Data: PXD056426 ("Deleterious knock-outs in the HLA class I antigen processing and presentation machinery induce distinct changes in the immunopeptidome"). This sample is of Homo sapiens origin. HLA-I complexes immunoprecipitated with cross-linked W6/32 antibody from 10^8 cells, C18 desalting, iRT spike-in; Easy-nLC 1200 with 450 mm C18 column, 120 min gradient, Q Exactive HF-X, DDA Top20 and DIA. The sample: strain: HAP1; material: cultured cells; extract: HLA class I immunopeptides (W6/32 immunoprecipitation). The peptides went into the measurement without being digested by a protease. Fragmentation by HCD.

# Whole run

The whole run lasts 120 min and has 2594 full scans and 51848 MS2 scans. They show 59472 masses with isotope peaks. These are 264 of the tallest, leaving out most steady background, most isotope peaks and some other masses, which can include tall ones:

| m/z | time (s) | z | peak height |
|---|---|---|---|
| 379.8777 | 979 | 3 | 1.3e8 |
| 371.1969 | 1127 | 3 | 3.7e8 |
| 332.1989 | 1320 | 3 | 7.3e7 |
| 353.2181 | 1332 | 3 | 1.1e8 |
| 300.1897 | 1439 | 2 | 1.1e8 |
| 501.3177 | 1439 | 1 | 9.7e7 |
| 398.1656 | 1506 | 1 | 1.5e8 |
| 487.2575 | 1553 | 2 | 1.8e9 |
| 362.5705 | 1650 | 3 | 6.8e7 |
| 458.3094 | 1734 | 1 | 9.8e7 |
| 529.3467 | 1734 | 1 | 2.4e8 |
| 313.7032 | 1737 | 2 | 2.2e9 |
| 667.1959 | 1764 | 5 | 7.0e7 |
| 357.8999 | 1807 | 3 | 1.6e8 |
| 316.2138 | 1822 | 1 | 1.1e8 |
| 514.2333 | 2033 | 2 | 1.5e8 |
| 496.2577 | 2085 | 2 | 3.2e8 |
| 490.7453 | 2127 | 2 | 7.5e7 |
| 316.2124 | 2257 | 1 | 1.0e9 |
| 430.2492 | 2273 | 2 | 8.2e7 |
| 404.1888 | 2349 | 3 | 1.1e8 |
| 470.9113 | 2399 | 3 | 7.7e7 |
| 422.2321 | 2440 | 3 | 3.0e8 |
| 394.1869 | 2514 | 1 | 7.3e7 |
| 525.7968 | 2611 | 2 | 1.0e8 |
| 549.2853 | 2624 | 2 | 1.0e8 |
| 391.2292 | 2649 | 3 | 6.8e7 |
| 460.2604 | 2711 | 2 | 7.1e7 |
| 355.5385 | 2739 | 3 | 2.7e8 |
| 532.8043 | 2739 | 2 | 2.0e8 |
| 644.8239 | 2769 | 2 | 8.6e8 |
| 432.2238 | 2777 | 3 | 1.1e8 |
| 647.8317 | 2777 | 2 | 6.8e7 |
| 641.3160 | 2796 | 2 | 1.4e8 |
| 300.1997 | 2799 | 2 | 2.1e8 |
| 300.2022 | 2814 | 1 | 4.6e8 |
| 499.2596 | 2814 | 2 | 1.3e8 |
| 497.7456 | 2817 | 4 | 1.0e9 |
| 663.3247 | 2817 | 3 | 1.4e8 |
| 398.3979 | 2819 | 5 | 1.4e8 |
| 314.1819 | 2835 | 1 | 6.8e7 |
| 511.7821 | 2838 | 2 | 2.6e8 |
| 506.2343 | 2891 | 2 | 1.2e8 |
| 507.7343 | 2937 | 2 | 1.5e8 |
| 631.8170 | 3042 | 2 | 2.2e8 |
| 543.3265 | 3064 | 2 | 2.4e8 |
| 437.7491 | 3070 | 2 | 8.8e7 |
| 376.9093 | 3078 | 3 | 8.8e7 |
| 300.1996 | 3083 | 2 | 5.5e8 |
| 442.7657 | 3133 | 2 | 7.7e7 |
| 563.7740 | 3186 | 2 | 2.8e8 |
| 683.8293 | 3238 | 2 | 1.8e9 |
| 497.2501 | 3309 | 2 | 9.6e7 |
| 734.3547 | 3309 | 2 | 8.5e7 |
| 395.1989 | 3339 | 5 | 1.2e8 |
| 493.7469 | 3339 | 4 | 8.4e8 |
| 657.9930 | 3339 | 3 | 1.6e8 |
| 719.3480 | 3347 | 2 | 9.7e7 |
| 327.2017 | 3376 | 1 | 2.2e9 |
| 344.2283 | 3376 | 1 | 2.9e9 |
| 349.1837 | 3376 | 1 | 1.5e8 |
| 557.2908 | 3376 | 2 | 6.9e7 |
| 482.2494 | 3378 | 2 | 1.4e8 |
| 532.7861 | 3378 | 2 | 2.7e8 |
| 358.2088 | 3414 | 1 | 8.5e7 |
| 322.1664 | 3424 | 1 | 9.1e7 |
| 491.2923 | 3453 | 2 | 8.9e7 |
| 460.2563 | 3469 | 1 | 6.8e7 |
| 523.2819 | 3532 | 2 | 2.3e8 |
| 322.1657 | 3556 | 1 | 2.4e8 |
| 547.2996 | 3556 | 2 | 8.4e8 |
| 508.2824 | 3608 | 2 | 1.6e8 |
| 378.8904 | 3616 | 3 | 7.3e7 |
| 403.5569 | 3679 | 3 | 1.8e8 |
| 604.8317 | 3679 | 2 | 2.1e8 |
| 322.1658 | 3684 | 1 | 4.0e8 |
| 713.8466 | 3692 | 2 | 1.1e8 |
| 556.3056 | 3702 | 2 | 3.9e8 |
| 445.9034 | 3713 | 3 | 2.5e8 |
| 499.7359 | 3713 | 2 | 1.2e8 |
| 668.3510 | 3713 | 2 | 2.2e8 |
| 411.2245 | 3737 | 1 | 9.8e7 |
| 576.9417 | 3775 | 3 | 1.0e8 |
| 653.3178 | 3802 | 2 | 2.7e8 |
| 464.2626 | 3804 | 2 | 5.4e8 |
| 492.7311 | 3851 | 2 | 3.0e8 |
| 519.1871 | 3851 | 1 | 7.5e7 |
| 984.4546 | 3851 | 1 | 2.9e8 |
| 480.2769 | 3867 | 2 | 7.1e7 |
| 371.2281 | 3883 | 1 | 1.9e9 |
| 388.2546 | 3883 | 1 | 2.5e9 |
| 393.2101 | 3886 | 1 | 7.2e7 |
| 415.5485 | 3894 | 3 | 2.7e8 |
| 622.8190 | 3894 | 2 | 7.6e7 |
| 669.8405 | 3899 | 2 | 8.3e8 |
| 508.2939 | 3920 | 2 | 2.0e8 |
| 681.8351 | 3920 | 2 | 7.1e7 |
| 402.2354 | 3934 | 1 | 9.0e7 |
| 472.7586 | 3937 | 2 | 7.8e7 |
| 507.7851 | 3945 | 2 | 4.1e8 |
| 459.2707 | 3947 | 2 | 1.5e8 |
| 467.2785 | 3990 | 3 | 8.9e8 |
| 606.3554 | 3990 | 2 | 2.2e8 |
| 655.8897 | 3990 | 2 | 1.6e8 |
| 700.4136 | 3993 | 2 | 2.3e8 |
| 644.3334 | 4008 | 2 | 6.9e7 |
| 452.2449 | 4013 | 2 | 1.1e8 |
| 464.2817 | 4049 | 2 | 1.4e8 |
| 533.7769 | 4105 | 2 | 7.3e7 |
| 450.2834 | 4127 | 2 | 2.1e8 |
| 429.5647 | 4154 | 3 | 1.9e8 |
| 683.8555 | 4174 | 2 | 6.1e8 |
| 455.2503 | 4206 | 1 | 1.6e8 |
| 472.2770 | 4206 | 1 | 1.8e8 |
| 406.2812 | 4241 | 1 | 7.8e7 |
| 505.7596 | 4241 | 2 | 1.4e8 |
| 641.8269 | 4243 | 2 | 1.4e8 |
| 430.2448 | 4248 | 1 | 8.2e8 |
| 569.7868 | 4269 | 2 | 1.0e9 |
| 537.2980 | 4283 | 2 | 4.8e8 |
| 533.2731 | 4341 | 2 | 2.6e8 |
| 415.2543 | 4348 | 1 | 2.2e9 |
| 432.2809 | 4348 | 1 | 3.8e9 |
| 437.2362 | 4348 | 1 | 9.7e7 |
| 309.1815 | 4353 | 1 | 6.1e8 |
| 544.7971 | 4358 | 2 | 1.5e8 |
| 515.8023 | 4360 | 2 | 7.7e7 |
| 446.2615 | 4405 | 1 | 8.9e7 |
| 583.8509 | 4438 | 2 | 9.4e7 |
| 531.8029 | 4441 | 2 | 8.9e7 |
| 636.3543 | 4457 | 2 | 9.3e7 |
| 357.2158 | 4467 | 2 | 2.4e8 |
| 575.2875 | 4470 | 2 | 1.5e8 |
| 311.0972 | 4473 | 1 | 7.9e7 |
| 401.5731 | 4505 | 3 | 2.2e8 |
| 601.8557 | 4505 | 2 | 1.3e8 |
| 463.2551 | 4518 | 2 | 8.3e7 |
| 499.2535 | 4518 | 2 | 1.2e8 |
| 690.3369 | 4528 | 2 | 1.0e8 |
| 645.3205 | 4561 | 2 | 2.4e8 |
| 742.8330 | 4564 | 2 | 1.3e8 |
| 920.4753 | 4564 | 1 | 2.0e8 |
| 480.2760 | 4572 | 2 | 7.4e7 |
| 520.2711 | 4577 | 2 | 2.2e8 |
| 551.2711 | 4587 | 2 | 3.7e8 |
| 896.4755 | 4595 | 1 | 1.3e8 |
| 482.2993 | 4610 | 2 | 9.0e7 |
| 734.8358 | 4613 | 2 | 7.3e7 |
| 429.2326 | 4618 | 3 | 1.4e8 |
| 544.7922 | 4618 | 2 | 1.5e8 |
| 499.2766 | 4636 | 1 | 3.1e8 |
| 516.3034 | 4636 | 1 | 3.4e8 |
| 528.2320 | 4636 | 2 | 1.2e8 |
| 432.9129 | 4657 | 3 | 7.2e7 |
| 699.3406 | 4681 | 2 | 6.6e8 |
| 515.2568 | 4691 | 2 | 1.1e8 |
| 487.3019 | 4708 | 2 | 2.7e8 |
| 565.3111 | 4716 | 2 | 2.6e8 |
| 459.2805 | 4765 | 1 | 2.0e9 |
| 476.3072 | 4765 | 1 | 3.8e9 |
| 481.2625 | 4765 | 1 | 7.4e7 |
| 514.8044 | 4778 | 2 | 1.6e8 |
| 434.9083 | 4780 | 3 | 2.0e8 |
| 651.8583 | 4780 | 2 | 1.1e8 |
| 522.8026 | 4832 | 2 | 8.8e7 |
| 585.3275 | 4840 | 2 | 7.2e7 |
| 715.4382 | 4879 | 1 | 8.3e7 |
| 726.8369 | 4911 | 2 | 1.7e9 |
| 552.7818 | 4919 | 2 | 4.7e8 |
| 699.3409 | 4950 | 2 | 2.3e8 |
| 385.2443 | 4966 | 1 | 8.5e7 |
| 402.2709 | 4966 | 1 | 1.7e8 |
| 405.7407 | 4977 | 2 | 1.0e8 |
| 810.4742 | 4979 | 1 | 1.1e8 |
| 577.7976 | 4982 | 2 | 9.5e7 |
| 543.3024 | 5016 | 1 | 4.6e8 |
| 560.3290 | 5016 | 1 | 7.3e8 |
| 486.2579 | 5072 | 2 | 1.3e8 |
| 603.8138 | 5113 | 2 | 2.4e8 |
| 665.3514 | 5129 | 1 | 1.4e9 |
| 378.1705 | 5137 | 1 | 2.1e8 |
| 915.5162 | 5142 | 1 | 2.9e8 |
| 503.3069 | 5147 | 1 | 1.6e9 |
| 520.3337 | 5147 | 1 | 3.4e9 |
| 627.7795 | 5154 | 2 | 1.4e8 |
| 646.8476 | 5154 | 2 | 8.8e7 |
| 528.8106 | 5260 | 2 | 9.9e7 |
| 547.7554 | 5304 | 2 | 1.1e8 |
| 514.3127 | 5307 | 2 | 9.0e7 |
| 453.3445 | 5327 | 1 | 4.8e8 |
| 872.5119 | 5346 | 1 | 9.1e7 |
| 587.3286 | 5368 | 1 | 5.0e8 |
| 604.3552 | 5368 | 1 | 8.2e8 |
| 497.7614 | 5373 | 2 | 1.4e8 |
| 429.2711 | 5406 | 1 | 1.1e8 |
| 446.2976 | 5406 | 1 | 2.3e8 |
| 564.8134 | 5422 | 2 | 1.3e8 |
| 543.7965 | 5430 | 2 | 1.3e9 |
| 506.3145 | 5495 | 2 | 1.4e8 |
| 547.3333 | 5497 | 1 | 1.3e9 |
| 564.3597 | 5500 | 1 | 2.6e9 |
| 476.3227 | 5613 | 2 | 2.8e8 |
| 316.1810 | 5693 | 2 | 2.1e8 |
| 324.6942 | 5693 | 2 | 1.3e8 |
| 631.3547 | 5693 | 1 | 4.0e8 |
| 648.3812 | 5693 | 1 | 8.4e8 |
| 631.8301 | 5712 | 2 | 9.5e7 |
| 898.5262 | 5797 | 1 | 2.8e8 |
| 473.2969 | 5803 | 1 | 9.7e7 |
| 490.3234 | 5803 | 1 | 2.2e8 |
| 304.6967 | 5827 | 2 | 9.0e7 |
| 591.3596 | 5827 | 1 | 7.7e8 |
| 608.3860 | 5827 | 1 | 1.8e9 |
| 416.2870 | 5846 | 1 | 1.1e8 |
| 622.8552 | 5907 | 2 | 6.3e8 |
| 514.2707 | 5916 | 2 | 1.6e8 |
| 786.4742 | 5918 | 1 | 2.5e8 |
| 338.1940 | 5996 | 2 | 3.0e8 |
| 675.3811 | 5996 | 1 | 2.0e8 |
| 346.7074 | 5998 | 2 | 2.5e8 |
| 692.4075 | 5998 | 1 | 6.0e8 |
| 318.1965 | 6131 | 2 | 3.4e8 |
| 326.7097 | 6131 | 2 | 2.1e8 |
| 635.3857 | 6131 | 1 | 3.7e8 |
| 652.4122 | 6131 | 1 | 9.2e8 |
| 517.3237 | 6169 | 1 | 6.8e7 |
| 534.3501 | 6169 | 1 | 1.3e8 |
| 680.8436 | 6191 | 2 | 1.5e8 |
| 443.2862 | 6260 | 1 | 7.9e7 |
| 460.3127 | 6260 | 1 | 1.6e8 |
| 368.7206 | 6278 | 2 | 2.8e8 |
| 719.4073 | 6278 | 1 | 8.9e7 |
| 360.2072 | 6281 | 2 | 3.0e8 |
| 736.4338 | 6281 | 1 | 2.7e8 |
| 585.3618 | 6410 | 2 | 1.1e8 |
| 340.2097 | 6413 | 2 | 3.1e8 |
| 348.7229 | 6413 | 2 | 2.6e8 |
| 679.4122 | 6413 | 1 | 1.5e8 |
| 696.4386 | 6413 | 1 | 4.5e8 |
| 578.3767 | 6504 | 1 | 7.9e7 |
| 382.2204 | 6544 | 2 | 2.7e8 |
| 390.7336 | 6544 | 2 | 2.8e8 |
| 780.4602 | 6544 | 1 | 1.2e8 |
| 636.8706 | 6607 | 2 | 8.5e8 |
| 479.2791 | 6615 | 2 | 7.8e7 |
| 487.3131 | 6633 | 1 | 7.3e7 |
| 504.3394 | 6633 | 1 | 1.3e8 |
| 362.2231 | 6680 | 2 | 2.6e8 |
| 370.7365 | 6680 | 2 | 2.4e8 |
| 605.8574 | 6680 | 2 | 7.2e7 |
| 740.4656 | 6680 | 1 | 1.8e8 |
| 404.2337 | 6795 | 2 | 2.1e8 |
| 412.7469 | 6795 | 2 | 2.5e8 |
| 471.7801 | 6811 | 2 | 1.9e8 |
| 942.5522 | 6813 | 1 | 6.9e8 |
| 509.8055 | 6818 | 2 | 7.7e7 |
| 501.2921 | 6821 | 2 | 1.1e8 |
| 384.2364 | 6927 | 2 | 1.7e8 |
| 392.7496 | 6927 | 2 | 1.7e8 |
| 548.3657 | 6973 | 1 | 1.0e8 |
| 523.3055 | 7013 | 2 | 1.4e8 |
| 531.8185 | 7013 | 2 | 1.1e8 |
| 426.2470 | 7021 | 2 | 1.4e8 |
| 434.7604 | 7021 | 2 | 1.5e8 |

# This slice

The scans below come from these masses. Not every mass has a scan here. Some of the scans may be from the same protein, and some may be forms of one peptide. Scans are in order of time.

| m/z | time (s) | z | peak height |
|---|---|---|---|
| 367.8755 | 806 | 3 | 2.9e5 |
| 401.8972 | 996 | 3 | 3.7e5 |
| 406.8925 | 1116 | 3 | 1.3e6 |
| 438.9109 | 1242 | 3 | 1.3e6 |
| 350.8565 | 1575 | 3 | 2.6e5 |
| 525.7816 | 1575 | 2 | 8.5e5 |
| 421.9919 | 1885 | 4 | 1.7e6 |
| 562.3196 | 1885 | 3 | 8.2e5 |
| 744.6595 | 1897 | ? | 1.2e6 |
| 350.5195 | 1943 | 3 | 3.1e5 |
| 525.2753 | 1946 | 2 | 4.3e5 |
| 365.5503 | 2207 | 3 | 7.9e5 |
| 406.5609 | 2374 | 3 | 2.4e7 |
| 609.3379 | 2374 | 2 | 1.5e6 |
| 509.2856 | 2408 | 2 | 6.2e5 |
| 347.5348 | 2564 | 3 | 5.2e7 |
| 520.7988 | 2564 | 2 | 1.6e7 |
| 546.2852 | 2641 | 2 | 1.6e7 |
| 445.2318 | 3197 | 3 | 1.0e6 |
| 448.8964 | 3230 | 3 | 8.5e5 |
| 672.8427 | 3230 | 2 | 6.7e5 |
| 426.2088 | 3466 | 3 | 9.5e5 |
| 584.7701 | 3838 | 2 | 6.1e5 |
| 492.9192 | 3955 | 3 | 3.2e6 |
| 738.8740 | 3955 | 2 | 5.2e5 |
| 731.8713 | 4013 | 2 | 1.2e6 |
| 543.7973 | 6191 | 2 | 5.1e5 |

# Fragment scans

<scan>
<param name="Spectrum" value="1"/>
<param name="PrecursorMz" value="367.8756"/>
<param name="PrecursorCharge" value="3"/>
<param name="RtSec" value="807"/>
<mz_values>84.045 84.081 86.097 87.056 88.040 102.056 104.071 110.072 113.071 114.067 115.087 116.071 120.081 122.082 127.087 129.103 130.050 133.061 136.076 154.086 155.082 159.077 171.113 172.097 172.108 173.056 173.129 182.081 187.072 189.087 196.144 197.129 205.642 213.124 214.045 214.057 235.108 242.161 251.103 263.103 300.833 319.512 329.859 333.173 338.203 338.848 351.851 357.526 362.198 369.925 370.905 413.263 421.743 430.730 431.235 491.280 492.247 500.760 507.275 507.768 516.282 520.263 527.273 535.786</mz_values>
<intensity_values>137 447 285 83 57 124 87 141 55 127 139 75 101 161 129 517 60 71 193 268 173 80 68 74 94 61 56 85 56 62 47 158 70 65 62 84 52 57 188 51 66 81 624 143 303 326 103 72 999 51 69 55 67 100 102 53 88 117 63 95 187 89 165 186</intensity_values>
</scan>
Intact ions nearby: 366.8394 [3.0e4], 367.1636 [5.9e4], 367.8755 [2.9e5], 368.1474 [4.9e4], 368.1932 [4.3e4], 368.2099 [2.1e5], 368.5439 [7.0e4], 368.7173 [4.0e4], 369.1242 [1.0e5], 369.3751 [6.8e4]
Best candidate: no reliable match

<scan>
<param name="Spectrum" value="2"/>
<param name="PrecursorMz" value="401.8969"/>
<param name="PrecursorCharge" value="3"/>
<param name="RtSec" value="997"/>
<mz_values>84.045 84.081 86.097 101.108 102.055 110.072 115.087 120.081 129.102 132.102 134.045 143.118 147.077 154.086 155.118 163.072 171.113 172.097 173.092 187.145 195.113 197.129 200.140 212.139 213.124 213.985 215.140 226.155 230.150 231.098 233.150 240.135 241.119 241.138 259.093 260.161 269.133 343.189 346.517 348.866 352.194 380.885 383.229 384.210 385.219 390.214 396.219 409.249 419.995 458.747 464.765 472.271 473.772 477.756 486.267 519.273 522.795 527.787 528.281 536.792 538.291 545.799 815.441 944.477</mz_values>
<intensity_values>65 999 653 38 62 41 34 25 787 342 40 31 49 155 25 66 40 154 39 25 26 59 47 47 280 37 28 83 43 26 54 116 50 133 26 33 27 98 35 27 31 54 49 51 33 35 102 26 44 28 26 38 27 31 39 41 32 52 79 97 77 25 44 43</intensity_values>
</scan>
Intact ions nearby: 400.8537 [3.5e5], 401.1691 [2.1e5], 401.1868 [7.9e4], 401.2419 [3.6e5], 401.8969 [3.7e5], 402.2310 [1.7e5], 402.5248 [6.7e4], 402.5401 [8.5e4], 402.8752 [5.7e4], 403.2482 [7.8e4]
Best candidate: KEEASKRAATL
Est. probability: 0.99
Peak identities: 84.08 immonium K-NH3, 86.10 immonium L/I, 132.10 y1, 240.14 b2-H2O, 396.22 prec-NH3 3+, 536.79 b10 2+, 528.28 b10-NH3 2+, 538.29 y10 2+, 84.05 immonium E-H2O, 102.06 immonium E, 233.15 y2, 527.79 b10-H2O 2+, 241.12 b2-NH3, 230.15 a2, 486.27 b9 2+, 101.11 a1, 477.76 b9-NH3 2+, 215.14 y2-H2O, 473.77 y9 2+, 464.77 y9-H2O 2+, 409.25 y8 2+

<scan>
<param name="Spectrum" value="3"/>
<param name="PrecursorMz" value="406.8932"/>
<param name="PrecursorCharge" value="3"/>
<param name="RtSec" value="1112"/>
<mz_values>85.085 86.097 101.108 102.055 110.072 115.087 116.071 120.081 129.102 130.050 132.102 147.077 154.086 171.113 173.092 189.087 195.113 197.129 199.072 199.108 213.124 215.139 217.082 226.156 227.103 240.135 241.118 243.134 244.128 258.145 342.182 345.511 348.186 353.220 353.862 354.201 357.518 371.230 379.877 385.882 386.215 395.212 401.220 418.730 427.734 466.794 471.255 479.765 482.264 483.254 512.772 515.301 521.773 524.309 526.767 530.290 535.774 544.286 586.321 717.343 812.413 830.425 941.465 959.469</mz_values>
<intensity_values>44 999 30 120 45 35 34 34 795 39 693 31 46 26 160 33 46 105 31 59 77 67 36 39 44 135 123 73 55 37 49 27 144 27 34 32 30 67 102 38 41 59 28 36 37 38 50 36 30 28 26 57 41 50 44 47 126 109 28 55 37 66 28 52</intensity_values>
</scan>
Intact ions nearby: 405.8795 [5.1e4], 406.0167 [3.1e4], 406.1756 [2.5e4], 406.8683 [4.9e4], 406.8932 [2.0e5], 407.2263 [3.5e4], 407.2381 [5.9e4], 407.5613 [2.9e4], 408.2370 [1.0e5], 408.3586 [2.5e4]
Best candidate: KEIKEKDSEL
Est. probability: 0.90
Peak identities: 86.10 immonium L/I, 132.10 y1, 240.14 b2-H2O, 535.77 b9-NH3 2+, 241.12 b2-NH3, 102.06 immonium E, 544.29 b9 2+, 243.13 y2-H2O, 371.23 b3, 830.43 y7-H2O, 244.13 int KD, 471.26 b8-NH3 2+, 258.15 b2, 427.73 b7-NH3 2+, 479.77 b8 2+, 217.08 int SE, 189.09 int SE-CO, 354.20 b3-NH3, 199.07 int SE-H2O, 101.11 a1, 401.22 prec-NH3 3+, 353.22 b3-H2O

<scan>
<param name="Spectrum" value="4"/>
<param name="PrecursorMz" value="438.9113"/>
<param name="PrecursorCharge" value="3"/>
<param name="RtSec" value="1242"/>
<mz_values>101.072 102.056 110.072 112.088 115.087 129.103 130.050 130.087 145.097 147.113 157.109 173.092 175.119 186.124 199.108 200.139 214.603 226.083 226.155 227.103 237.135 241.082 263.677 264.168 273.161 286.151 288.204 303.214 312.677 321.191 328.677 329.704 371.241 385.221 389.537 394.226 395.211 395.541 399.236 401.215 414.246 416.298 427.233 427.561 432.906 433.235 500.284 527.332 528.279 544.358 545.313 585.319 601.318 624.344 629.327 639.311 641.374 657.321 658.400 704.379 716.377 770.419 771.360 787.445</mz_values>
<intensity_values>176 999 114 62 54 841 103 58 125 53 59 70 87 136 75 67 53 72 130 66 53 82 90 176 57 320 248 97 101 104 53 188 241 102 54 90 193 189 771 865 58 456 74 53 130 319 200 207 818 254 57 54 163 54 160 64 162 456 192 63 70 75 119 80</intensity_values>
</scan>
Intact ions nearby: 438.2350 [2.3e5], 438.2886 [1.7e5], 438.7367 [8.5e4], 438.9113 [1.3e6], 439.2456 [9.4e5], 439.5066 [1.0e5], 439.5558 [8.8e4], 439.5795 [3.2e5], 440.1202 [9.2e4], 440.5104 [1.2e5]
Best candidate: REIEENQKRI
Est. probability: 0.99
Peak identities: 102.06 immonium E, 528.28 b4, 399.24 b3, 657.32 b5, 416.30 y3, 286.15 b2, 433.24 prec-NH3 3+, 544.36 y4, 288.20 y2, 371.24 a3, 527.33 y4-NH3, 500.28 a4, 658.40 y5, 329.70 y5 2+, 101.07 immonium Q, 264.17 y4-NH3 2+, 641.37 y5-NH3, 629.33 a5, 432.91 prec-H2O 3+, 771.36 b6, 321.19 y5-NH3 2+, 385.22 y6-H2O 2+, 394.23 y6 2+, 787.45 y6, 770.42 y6-NH3, 200.14 y3-NH3 2+, 639.31 b5-H2O, 112.09 immonium R-NH3

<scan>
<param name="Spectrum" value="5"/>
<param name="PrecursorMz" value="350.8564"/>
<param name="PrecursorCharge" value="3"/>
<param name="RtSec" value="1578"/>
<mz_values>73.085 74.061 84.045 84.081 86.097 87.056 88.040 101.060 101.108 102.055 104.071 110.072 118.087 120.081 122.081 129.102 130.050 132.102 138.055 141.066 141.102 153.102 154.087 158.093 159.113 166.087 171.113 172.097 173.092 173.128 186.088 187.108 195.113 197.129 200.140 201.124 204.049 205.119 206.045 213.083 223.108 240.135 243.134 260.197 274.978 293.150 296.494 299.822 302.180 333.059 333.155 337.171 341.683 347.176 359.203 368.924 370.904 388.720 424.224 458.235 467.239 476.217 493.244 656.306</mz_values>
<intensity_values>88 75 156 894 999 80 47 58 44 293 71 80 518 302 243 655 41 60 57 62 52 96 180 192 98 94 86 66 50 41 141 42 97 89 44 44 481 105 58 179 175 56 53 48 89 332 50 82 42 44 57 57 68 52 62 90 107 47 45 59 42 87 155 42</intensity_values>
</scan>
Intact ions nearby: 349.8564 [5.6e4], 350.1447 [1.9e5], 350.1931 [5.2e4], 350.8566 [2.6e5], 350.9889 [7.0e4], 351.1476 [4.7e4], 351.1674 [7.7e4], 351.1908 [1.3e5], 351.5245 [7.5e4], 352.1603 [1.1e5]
Best candidate: KAM[Oxidation]EKLESV
Est. probability: 0.99
Peak identities: 86.10 immonium L/I, 84.08 immonium K-NH3, 118.09 y1, 102.06 immonium E, 84.05 immonium E-H2O, 205.12 y2, 476.22 b4, 359.20 b6 2+, 458.24 b8-H2O 2+, 347.18 b3, 200.14 b2, 101.11 a1, 467.24 b8 2+, 187.11 y2-H2O

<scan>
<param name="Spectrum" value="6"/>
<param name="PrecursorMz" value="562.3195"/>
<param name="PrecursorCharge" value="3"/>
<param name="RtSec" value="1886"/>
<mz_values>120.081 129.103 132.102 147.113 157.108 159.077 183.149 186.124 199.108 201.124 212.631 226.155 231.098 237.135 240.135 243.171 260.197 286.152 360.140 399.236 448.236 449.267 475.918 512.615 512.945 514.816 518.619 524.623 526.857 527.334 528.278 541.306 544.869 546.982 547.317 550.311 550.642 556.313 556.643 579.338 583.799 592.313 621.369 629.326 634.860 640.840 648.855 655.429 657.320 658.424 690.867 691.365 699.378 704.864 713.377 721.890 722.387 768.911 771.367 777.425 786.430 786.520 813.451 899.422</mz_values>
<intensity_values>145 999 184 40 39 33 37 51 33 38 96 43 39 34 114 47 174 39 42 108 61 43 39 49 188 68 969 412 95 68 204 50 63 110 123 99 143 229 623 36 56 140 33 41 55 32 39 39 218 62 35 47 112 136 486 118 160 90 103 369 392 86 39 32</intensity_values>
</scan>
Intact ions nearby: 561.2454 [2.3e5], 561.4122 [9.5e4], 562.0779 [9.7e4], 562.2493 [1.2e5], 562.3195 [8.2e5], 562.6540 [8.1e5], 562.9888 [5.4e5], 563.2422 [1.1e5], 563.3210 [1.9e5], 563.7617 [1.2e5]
Compared with scan 4, this peptide measures about 370.22 Da heavier. Shared peaks include that scan's b2, b3, b4, b5 and b6. Shifted by that mass, divided by the ion's charge: scan 4's y2 to 658.42 (y5 here), y3 to 786.52 (y6 here), y5 2+ to 514.82 (y8 2+ here), y6 2+ to 579.34 (y9 2+ here).
Best candidate: REIEENQKRIEKL
Est. probability: 0.99
Peak identities: 556.64 prec-NH3 3+, 713.38 b11 2+, 777.43 b12 2+, 556.31 prec-H2O 3+, 657.32 b5, 528.28 b4, 132.10 y1, 260.20 y2, 592.31 b9 2+, 704.86 b11-NH3 2+, 399.24 b3, 771.37 b6, 768.91 b12-NH3 2+, 786.52 y6, 527.33 int KRIE, 514.82 y8 2+, 658.42 y5, 583.80 b9-NH3 2+, 243.17 y2-NH3, 629.33 a5, 286.15 b2, 648.86 b10 2+, 579.34 y9 2+, 899.42 b7

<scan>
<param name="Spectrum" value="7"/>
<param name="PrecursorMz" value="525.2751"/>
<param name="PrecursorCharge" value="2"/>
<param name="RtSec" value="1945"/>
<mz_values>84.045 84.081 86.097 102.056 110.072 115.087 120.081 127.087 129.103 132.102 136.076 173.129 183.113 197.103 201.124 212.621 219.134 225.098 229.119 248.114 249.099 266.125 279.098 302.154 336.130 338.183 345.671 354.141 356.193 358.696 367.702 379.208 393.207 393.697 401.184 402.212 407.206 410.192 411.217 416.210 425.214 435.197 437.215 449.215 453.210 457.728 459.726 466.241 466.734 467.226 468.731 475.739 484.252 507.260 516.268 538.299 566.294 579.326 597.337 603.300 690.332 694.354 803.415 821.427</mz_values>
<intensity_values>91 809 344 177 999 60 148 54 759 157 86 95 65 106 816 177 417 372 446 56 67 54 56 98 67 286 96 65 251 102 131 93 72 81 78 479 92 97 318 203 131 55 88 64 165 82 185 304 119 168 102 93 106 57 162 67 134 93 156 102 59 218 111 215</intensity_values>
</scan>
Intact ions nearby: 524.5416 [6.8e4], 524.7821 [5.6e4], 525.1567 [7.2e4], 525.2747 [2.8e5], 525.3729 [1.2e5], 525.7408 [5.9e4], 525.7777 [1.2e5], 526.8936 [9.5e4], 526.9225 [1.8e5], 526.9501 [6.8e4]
Best candidate: VESHIQHSL
Est. probability: 0.99
Peak identities: 110.07 immonium H, 201.12 a2, 402.21 y7-H2O 2+, 229.12 b2, 219.13 y2, 225.10 int SH, 86.10 immonium L/I, 411.22 y7 2+, 466.24 y4-H2O, 338.18 y3-H2O, 356.19 y3, 694.35 b6, 821.43 y7, 416.21 b7 2+, 459.73 b8 2+, 102.06 immonium E, 467.23 y4-NH3, 453.21 b4, 516.27 prec-H2O 2+, 132.10 y1, 597.34 y5, 566.29 b5, 367.70 y6 2+, 425.21 a4, 466.73 y8-H2O 2+, 803.42 y7-H2O, 197.10 int SH-CO, 484.25 y4, 358.70 y6-H2O 2+, 379.21 int HIQ, 579.33 y5-H2O, 475.74 y8 2+, 407.21 b7-H2O 2+, 84.05 immonium E-H2O, 538.30 a5, 336.13 int ESH-H2O, 354.14 int ESH, 435.20 b4-H2O, 266.13 int QH

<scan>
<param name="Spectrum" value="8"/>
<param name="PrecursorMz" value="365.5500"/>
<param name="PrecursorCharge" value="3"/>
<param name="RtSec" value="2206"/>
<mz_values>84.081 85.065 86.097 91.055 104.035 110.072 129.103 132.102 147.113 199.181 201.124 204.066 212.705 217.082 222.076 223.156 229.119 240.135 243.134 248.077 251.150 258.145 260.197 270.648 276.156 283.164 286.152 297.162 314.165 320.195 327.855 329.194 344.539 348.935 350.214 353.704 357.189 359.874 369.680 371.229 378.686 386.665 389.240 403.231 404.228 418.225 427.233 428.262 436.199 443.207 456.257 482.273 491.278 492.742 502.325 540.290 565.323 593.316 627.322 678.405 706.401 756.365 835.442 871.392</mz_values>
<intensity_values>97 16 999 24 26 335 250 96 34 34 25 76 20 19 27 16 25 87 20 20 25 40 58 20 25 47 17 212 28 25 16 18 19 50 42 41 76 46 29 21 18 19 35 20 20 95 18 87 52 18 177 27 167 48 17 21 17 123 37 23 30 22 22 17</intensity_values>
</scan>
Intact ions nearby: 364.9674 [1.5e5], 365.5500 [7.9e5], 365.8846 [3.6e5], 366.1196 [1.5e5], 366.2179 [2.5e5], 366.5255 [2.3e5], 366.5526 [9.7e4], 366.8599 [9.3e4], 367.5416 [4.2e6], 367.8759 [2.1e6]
Best candidate: REAVHIEKI
Est. probability: 0.99
Peak identities: 86.10 immonium L/I, 110.07 immonium H, 297.16 b5 2+, 456.26 b4, 593.32 b5, 84.08 immonium K-NH3, 132.10 y1, 418.23 b7 2+, 428.26 a4, 240.14 int EK-H2O, 357.19 b3, 260.20 y2, 359.87 prec-NH3 3+, 353.70 b6 2+, 258.15 int EK, 389.24 y3, 706.40 b6, 482.27 b8 2+, 320.20 y5 2+, 251.15 int HI, 678.41 a6, 835.44 b7, 371.23 y3-H2O, 243.13 int IE, 329.19 a3, 565.32 a5, 502.33 y4, 286.15 b2, 223.16 int HI-CO
Likely co-fragmented peptide: ILDESHERV, charge 3, m/z 366.53; its peaks: 403.23 y3, 540.29 y4, 627.32 y5, 756.37 y6, 871.39 y7

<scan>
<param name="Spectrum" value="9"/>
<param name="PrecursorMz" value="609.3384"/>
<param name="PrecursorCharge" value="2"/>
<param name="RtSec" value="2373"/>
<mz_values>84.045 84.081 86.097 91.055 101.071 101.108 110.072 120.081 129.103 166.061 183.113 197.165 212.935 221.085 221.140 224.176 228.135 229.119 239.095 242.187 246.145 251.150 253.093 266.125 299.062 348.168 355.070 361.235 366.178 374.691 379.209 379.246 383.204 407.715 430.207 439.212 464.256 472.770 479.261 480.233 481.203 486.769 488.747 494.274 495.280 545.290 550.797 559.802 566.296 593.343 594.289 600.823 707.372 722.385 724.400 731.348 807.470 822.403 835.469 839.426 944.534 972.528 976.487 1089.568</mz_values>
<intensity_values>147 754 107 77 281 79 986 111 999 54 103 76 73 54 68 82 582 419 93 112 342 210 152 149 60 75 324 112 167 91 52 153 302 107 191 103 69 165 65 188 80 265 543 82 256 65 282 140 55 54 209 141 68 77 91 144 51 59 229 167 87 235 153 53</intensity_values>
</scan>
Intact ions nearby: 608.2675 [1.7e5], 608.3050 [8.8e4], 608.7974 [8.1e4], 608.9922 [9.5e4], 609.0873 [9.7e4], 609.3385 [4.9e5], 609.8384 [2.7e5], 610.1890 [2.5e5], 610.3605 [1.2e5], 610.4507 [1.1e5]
Best candidate: KLHDVELHQV
Est. probability: 0.99
Peak identities: 110.07 immonium H, 84.08 immonium K-NH3, 228.14 y2-H2O, 488.75 y8 2+, 229.12 y2-NH3, 246.15 y2, 383.20 y3, 550.80 b9 2+, 101.07 immonium Q, 486.77 b8 2+, 972.53 b8, 835.47 b7, 251.15 int LH, 480.23 y8-NH3 2+, 366.18 y3-NH3, 839.43 y7, 976.49 y8, 379.25 b3, 253.09 int HD, 266.13 int HQ, 84.05 immonium E-H2O, 600.82 prec-NH3 2+, 242.19 b2, 361.24 b3-H2O, 86.10 immonium L/I, 724.40 y6, 944.53 a8, 494.27 b4, 224.18 b2-H2O, 481.20 int HDVE, 101.11 a1, 722.39 b6, 707.37 y6-NH3, 479.26 y4-NH3, 545.29 y9 2+, 822.40 y7-NH3, 593.34 b5, 1089.57 y9, 379.21 int LHQ, 807.47 a7

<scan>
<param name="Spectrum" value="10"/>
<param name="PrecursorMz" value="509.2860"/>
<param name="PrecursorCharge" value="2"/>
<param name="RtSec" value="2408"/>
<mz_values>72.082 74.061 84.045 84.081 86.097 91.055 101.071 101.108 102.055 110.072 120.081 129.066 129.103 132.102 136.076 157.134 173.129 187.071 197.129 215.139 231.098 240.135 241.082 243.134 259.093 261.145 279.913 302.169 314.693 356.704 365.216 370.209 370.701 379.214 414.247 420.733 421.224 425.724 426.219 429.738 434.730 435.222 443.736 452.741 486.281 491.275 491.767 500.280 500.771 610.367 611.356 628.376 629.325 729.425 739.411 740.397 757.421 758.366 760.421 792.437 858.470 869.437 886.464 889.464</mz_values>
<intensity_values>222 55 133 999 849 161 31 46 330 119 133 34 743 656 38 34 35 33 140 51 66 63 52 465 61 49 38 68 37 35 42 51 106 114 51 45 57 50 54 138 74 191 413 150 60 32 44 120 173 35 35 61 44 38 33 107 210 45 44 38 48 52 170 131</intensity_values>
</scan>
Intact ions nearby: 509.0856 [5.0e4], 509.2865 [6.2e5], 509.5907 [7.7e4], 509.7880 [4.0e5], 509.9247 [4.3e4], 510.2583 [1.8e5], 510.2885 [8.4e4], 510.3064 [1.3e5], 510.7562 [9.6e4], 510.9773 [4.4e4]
Best candidate: KERLTEEL
Est. probability: 0.99
Peak identities: 84.08 immonium K-NH3, 86.10 immonium L/I, 132.10 y1, 243.13 y2-H2O, 443.74 b7 2+, 102.06 immonium E, 757.42 b6, 435.22 b7-NH3 2+, 500.77 prec-NH3 2+, 886.46 b7, 197.13 int LT-H2O, 84.05 immonium E-H2O, 889.46 y7, 500.28 prec-H2O 2+, 379.21 b6 2+, 740.40 b6-NH3, 370.70 b6-NH3 2+, 434.73 b7-H2O 2+, 231.10 int TE, 240.14 b2-H2O, 259.09 int EE, 628.38 b5, 74.06 immonium T, 869.44 b7-NH3, 241.08 int EE-H2O, 414.25 b3, 370.21 b6-H2O 2+, 215.14 int LT, 261.15 y2, 858.47 a7, 101.11 a1, 760.42 y6, 729.43 a6, 314.69 b5 2+, 610.37 b5-H2O, 611.36 b5-NH3, 739.41 b6-H2O

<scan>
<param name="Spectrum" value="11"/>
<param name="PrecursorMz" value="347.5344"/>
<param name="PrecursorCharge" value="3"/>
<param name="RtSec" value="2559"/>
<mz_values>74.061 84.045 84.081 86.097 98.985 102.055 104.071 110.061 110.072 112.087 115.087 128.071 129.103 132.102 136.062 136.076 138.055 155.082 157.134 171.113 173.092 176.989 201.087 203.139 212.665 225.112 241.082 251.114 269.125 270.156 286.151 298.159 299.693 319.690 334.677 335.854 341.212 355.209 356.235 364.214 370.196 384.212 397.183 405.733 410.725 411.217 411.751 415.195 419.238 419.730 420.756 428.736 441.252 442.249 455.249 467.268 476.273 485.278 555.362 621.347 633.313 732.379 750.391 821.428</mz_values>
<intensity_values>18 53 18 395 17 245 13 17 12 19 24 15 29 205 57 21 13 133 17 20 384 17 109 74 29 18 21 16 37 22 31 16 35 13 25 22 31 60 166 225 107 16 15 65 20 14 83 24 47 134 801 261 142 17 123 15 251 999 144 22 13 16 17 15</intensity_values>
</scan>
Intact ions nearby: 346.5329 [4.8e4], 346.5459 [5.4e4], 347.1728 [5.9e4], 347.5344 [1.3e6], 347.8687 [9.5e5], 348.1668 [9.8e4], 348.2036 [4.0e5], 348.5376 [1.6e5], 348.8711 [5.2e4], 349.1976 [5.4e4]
Best candidate: AEERPRVAL
Est. probability: 0.99
Peak identities: 485.28 y8 2+, 420.76 y7 2+, 86.10 immonium L/I, 173.09 a2, 476.27 y8-H2O 2+, 102.06 immonium E, 132.10 y1, 356.24 y6 2+, 555.36 y5, 419.73 b7 2+, 455.25 b8 2+, 201.09 b2, 370.20 b6 2+, 411.75 y7-H2O 2+, 203.14 y2, 84.05 immonium E-H2O, 286.15 int ER, 415.20 int EER, 410.73 b7-H2O 2+, 171.11 int VA, 112.09 immonium R-NH3, 397.18 int EER-H2O, 821.43 b7-NH3, 411.22 b7-NH3 2+

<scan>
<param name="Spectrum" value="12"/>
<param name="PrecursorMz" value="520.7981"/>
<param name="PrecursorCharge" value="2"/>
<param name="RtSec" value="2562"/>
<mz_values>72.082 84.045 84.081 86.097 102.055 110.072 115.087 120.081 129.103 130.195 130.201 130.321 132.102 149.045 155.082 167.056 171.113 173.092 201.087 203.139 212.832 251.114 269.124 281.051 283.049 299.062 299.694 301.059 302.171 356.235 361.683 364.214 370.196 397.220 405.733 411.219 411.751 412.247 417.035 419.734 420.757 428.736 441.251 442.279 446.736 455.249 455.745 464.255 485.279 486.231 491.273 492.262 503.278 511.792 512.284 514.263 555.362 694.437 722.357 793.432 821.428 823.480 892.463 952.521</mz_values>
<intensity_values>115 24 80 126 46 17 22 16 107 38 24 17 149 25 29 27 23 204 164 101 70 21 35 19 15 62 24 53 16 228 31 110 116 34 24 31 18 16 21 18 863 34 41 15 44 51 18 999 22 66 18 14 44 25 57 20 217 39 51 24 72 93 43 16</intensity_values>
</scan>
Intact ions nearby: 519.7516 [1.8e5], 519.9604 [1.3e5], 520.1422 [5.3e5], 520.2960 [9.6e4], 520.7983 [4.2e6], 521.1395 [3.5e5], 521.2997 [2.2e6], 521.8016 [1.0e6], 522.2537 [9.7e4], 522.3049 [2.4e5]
Same neutral mass as scan 11, at another charge and at about the same time. Recurring here: that scan's b7 2+, b8 2+, y1, y2, y5, y6 2+, y7 2+ and y8 2+.
Best candidate: AEERPRVAL
Est. probability: 0.99
Peak identities: 420.76 y7 2+, 356.24 y6 2+, 555.36 y5, 173.09 a2, 201.09 b2, 132.10 y1, 86.10 immonium L/I, 370.20 b6 2+, 72.08 immonium V, 203.14 y2, 823.48 y7-NH3, 821.43 b7-NH3, 486.23 b4, 512.28 prec-NH3 2+, 722.36 b6-NH3, 455.25 b8 2+, 102.06 immonium E, 446.74 b8-NH3 2+, 892.46 b8-NH3, 694.44 y6-NH3, 361.68 b6-NH3 2+, 411.22 b7-NH3 2+, 511.79 prec-H2O 2+, 84.05 immonium E-H2O, 171.11 int VA, 485.28 y8 2+, 411.75 y7-H2O 2+, 419.73 b7 2+, 952.52 y8-NH3, 412.25 y7-NH3 2+

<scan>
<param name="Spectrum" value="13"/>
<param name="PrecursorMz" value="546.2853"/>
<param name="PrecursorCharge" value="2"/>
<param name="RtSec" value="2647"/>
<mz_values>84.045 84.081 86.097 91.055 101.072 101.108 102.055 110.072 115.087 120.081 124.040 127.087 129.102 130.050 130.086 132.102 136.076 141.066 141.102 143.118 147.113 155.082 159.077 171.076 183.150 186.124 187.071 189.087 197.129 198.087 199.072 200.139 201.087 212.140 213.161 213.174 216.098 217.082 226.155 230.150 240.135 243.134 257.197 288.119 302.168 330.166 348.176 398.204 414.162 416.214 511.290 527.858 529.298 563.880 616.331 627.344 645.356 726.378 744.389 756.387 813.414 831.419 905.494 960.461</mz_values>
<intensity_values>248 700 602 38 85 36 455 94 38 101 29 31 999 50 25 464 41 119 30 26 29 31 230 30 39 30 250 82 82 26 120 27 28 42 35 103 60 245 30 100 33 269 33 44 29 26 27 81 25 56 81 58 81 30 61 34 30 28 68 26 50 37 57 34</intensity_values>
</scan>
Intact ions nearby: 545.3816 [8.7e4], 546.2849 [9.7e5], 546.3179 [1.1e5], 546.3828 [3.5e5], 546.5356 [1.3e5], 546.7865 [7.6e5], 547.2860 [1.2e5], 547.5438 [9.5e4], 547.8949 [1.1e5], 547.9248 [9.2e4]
Best candidate: GETKISQSEL
Est. probability: 0.99
Peak identities: 84.08 immonium K-NH3, 86.10 immonium L/I, 132.10 y1, 102.06 immonium E, 243.13 y2-H2O, 187.07 b2, 84.05 immonium E-H2O, 159.08 a2, 101.07 immonium Q, 398.20 b4-H2O, 511.29 b5-H2O, 529.30 b5, 744.39 b7, 616.33 b6, 905.49 y8, 416.21 b4, 813.41 b8-H2O, 288.12 b3, 831.42 b8, 101.11 immonium K, 960.46 b9, 726.38 b7-H2O, 348.18 y3, 330.17 y3-H2O

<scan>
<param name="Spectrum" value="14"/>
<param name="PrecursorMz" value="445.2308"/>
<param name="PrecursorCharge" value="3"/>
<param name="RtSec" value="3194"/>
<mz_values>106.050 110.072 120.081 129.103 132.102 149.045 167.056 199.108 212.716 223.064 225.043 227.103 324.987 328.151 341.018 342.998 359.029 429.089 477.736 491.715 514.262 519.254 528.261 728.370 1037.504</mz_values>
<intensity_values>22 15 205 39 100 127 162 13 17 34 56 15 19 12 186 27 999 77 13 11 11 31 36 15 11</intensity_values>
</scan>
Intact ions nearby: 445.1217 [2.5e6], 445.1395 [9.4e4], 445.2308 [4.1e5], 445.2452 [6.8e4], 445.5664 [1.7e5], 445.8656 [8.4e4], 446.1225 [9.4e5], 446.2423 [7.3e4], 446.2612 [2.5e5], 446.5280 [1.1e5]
Best candidate: KEQRGEPETFL
Est. probability: 0.90
Peak identities: 120.08 immonium F, 132.10 y1, 528.26 b9 2+, 519.25 b9-H2O 2+, 728.37 b6, 477.74 b8 2+, 1037.50 b9-H2O

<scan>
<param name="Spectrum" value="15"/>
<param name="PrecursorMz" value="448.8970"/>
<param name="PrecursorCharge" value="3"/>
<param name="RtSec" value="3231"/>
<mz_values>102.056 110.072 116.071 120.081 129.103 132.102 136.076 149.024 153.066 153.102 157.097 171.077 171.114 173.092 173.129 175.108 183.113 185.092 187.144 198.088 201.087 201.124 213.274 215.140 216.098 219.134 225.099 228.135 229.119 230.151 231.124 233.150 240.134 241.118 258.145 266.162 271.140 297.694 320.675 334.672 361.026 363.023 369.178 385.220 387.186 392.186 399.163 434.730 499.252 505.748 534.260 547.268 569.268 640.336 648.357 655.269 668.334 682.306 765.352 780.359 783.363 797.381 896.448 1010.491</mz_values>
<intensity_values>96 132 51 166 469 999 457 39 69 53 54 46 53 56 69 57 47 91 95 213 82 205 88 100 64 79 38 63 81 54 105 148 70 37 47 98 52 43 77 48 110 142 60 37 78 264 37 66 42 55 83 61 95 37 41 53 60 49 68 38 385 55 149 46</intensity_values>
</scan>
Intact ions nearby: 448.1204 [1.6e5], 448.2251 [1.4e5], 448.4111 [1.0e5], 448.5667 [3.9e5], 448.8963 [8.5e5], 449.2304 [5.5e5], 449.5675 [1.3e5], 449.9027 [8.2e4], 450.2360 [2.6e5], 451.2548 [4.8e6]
Best candidate: KEEFYTKAESL
Est. probability: 0.99
Peak identities: 132.10 y1, 136.08 immonium Y, 201.12 y2-H2O, 120.08 immonium F, 102.06 immonium E, 185.09 b3-H2O 2+, 534.26 b4, 219.13 y2, 387.19 b3, 240.13 b2-H2O, 369.18 b3-H2O, 230.15 a2, 258.15 b2, 499.25 b8 2+, 648.36 y6, 780.36 b6-H2O, 241.12 b2-NH3

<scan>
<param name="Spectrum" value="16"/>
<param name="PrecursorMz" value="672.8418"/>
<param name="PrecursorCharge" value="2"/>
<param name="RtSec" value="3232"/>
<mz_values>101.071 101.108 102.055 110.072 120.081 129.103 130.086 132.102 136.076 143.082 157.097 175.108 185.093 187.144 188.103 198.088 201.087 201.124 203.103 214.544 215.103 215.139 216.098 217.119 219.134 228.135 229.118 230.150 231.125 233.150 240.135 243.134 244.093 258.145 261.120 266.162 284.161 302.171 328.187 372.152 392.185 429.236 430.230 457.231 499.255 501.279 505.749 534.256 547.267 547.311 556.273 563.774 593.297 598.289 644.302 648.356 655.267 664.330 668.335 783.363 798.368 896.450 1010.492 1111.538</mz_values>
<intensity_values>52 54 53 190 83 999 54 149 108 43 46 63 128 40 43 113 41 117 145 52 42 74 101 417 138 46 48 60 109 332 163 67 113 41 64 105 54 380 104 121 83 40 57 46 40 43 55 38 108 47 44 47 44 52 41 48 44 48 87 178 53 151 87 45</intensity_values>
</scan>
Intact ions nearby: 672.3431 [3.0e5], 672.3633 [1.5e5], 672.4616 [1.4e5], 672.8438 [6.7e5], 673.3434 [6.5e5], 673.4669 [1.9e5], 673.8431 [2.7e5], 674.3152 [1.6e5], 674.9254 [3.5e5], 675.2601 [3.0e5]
Same neutral mass as scan 15, in a different charge state and at about the same time. The peaks in common include that scan's b2, b4, b8 2+, y1, y2 and y6.
Best candidate: KEEFYTKAESL
Est. probability: 0.99
Peak identities: 240.14 b2-H2O, 132.10 y1, 219.13 y2, 201.12 y2-H2O, 136.08 immonium Y, 120.08 immonium F, 230.15 a2, 101.11 a1, 102.06 immonium E, 798.37 b6, 598.29 b10-H2O 2+, 648.36 y6, 664.33 prec-NH3 2+, 563.77 b9 2+, 547.31 y5, 258.15 b2, 499.26 b8 2+, 534.26 b4

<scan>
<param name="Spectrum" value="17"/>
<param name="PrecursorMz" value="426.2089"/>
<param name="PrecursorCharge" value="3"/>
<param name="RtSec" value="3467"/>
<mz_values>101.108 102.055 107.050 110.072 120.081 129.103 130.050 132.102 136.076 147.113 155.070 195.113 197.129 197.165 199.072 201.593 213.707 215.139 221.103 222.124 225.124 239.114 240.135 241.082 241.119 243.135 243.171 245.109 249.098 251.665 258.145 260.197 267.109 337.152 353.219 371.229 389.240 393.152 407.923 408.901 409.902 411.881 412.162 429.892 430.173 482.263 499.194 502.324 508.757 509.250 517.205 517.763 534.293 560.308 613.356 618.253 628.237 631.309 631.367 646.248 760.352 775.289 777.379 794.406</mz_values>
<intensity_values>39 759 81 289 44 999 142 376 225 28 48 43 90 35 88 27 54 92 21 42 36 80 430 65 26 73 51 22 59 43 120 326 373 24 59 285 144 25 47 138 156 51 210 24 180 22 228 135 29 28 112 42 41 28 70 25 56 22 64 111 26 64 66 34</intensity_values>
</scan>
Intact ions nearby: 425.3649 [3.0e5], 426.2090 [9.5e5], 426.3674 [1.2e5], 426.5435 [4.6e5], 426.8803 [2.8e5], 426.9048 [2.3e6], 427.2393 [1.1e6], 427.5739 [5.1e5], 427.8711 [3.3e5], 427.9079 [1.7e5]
Best candidate: HEYSEELEKL
Est. probability: 0.99
Peak identities: 102.06 immonium E, 240.14 int EK-H2O, 132.10 y1, 267.11 b2, 260.20 y2, 110.07 immonium H, 371.23 y3-H2O, 499.19 b4-H2O, 136.08 immonium Y, 412.16 b3-H2O, 430.17 b3, 389.24 y3, 502.32 y4, 258.15 int EK, 517.21 b4, 646.25 b5, 215.14 int EL-CO, 239.11 a2, 243.14 int EL, 613.36 y5-H2O, 775.29 b6, 631.37 y5, 249.10 b2-H2O, 628.24 b5-H2O, 243.17 y2-NH3, 251.67 y4 2+, 101.11 immonium K, 225.12 int EL-H2O, 618.25 a5

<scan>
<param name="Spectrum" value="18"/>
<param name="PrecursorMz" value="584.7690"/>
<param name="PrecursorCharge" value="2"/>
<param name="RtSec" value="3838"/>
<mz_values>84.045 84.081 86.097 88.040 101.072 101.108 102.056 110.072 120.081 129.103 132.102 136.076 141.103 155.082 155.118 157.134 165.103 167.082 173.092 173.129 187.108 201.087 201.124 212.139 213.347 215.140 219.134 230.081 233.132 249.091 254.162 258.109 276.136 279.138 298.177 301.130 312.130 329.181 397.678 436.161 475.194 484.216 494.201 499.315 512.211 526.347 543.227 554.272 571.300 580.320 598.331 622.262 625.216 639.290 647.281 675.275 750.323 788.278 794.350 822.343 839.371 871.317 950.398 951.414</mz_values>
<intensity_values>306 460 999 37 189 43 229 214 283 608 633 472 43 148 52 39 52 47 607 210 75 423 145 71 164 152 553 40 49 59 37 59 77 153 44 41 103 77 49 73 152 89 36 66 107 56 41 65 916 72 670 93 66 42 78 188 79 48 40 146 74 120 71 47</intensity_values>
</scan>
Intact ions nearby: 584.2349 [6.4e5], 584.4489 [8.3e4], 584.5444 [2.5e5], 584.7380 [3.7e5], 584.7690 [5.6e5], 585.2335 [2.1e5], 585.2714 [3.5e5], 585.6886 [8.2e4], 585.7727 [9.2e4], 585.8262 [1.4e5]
Best candidate: AESSHYFQSL
Est. probability: 0.99
Peak identities: 86.10 immonium L/I, 132.10 y1, 173.09 a2, 219.13 y2, 136.08 immonium Y, 201.09 b2, 84.05 immonium E-H2O, 120.08 immonium F, 102.06 immonium E, 110.07 immonium H, 101.07 immonium Q, 675.28 b6, 475.19 int SSHY, 822.34 b7, 201.12 y2-H2O, 512.21 b5, 312.13 int SSH, 484.22 a5, 647.28 a6, 329.18 y3-H2O, 276.14 int FQ, 950.40 b8, 951.41 y8-NH3, 301.13 int HY, 794.35 a7, 494.20 b5-H2O

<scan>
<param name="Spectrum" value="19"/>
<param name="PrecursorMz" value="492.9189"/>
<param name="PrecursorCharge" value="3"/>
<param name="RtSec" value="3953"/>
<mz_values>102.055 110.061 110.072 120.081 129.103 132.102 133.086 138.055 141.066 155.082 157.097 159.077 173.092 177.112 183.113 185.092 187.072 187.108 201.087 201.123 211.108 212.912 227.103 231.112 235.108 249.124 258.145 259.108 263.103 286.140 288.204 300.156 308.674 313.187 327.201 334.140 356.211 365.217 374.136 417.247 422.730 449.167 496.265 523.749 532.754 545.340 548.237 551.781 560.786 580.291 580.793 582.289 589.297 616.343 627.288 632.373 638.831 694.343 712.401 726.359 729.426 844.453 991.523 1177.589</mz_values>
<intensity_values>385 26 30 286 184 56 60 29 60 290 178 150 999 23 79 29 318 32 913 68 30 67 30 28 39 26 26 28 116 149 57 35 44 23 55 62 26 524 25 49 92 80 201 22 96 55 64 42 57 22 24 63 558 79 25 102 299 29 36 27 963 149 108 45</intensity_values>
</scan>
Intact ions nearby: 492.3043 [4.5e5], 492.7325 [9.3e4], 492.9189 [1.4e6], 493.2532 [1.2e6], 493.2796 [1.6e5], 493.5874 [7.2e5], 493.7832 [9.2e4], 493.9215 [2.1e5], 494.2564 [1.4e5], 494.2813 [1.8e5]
Best candidate: AEVGEFDPSKERL
Est. probability: 0.99
Peak identities: 173.09 a2, 729.43 y6, 201.09 b2, 589.30 y10 2+, 365.22 y6 2+, 102.06 immonium E, 187.07 int GE, 638.83 y11 2+, 120.08 immonium F, 496.27 y8 2+, 129.10 int VG-CO, 157.10 int VG, 159.08 int GE-CO, 286.14 int EVG, 844.45 y7, 263.10 int FD, 991.52 y8, 632.37 y5, 422.73 y7 2+, 449.17 int GEFD, 334.14 int GEF, 560.79 y9 2+, 288.20 y2, 132.10 y1, 545.34 y4, 417.25 y3, 1177.59 y10, 551.78 y9-H2O 2+, 235.11 int FD-CO, 712.40 y6-NH3, 300.16 b3, 185.09 int PS, 694.34 y12-H2O 2+, 258.15 int KE, 356.21 y6-H2O 2+, 580.79 y10-H2O 2+ 13C, 313.19 int PSK, 580.29 y10-H2O 2+

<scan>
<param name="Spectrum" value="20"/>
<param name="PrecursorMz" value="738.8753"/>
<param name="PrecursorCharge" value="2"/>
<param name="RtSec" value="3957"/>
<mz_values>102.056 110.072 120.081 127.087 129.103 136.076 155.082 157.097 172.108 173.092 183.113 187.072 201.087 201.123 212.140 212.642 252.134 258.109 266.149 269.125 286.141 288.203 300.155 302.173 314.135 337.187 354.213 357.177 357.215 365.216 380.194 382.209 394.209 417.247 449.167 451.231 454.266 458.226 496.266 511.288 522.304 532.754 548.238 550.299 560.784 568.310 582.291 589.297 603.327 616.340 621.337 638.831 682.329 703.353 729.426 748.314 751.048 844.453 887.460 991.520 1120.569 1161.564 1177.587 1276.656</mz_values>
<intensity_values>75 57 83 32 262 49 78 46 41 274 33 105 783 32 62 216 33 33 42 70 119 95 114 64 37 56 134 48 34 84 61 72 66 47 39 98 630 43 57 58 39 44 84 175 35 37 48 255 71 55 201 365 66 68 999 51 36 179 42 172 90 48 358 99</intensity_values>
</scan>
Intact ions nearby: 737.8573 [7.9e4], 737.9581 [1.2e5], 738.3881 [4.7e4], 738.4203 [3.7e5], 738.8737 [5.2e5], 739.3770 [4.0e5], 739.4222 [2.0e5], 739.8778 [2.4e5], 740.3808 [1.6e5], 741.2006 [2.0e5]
The same neutral mass as scan 19, at another charge and at about the same time. The peaks in common include scan 19's y6 2+, y7, y8, y8 2+, y9 2+, y10, y10 2+ and y11 2+.
Best candidate: AEVGEFDPSKERL
Est. probability: 0.99
Peak identities: 729.43 y6, 201.09 b2, 638.83 y11 2+, 1177.59 y10, 173.09 a2, 129.10 int VG-CO, 589.30 y10 2+, 844.45 y7, 991.52 y8, 286.14 int EVG, 300.16 b3, 187.07 int GE, 1276.66 y11, 288.20 y2, 1120.57 y9, 365.22 y6 2+, 120.08 immonium F, 102.06 immonium E, 703.35 y12 2+, 496.27 y8 2+, 748.31 b7, 357.18 b4, 417.25 y3, 157.10 int VG, 449.17 int GEFD, 560.78 y9 2+

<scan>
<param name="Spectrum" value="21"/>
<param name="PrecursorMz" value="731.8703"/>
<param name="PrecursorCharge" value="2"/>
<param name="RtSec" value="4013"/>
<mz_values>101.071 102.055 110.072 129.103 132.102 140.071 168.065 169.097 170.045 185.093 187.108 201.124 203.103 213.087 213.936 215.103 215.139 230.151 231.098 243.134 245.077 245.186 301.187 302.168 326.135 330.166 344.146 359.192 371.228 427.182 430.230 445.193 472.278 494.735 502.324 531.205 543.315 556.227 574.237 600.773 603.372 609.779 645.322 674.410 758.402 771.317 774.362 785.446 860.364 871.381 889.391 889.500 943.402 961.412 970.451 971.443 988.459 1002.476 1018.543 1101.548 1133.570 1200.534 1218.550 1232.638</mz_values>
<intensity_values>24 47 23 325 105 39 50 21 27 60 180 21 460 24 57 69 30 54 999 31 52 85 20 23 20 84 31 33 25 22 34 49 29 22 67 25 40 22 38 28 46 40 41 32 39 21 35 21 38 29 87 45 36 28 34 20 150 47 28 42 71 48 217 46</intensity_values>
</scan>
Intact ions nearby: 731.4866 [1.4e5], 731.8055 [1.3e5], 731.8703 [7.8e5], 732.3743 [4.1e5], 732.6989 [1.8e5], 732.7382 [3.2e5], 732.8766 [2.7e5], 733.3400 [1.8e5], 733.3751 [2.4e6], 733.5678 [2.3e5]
Best candidate: TEVDESQATKEIL
Est. probability: 0.99
Peak identities: 231.10 b2, 203.10 a2, 1218.55 b11, 187.11 int VD-CO, 132.10 y1, 245.19 y2, 330.17 b3, 1133.57 y10, 215.10 int VD, 502.32 y4, 230.15 int TK, 245.08 int DE, 445.19 b4, 1200.53 b11-H2O, 102.06 immonium E, 1232.64 y11, 603.37 y5, 889.50 y8, 609.78 b11 2+, 574.24 b5, 860.36 b8, 943.40 b9-H2O, 430.23 int ATKE, 359.19 int TKE, 674.41 y6, 344.15 int EVD, 243.13 int EI, 215.14 int EI-CO, 472.28 int TKEI, 600.77 b11-H2O 2+, 961.41 b9, 1018.54 y9, 371.23 int KEI, 101.07 immonium Q, 213.09 b2-H2O, 302.17 a3, 556.23 b5-H2O, 427.18 b4-H2O, 785.45 y7-NH3, 771.32 b7-H2O, 301.19 int ATK, 326.14 int EVD-H2O

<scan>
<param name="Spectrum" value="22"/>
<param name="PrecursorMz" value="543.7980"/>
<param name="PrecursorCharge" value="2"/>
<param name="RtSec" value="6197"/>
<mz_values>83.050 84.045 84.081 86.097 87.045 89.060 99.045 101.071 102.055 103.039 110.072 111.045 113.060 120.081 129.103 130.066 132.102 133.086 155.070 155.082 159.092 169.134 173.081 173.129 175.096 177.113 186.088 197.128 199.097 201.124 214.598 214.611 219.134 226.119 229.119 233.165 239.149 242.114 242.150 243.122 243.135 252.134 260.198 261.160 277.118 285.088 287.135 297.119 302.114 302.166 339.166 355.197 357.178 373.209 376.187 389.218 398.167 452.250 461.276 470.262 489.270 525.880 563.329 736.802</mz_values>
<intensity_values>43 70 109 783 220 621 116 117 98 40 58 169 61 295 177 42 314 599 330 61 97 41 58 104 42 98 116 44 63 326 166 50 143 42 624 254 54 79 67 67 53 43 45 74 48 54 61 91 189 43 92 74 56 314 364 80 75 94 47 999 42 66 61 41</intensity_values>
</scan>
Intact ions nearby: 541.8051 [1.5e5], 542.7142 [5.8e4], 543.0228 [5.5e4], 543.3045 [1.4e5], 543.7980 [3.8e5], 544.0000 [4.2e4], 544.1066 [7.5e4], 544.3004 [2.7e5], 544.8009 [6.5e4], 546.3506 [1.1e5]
Best candidate: VEFIQPPGSL
Est. probability: 0.99
Peak identities: 470.26 y5, 86.10 immonium L/I, 229.12 b2, 376.19 b3, 201.12 a2, 132.10 y1, 373.21 y4, 120.08 immonium F, 233.17 int FI-CO, 219.13 y2, 101.07 immonium Q, 102.06 immonium E, 452.25 y5-H2O, 339.17 int PPGS, 389.22 int FIQ, 242.11 int PGS, 355.20 y4-H2O, 261.16 int FI, 84.05 immonium E-H2O, 242.15 int IQ, 155.08 int PG, 277.12 int EF, 461.28 a4, 252.13 int PPG, 489.27 b4, 226.12 int QP

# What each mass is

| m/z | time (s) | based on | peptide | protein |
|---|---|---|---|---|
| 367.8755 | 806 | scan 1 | unlabelled | - |
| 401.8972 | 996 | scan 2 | KEEASKRAATL | SMC1A |
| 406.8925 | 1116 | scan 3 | KEIKEKDSEL | SMC1A |
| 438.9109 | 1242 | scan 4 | REIEENQKRI | SMC1A |
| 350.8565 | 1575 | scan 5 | KAM[Oxidation]EKLESV | SMC1A |
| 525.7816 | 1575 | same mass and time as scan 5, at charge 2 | KAM[Oxidation]EKLESV | SMC1A |
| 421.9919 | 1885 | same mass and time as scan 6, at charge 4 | REIEENQKRIEKL | SMC1A |
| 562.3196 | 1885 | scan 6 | REIEENQKRIEKL | SMC1A |
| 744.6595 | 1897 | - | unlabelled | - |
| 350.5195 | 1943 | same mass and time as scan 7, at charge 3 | VESHIQHSL | ZSWIM1 |
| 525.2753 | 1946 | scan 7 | VESHIQHSL | ZSWIM1 |
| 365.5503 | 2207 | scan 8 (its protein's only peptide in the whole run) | REAVHIEKI | ZCCHC2 (rests on one peptide) |
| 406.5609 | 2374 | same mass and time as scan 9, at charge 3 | KLHDVELHQV | GNB5 |
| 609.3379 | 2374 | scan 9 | KLHDVELHQV | GNB5 |
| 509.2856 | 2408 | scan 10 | KERLTEEL | SMC1A |
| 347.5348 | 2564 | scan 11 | AEERPRVAL | DIP2B |
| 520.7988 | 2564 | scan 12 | AEERPRVAL | DIP2B |
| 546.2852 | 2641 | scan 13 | GETKISQSEL | DLGAP5 |
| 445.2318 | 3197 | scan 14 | KEQRGEPETFL | SMC1A |
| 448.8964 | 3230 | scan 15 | KEEFYTKAESL | SMC1A |
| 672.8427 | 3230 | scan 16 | KEEFYTKAESL | SMC1A |
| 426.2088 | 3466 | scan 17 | HEYSEELEKL | SMC1A |
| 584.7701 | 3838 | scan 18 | AESSHYFQSL | ZSWIM1 |
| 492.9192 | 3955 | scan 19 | AEVGEFDPSKERL | CCDC106 |
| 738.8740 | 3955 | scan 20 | AEVGEFDPSKERL | CCDC106 |
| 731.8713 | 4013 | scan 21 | TEVDESQATKEIL | DLGAP5 |
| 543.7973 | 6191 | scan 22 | VEFIQPPGSL | SZT2 |

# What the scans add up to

- Scans 2, 3, 4, 5, 6, 10, 14, 15, 16 and 17: 9 peptides of Structural maintenance of chromosomes protein 1A (SMC1A, Q14683). These scans cover residues 115-124, 282-291, 379-389, 426-438, 561-571, 678-685, 1026-1034 and 1190-1200 of its 1233 residues.
- Scans 7 and 18: 2 peptides of Zinc finger SWIM domain-containing protein 1 (ZSWIM1, Q9BR11). These scans cover residues 249-258 and 322-330 of its 485 residues.
- Scans 13 and 21: 2 peptides of Disks large-associated protein 5 (DLGAP5, Q15398). These scans cover residues 348-360 and 782-791 of its 846 residues.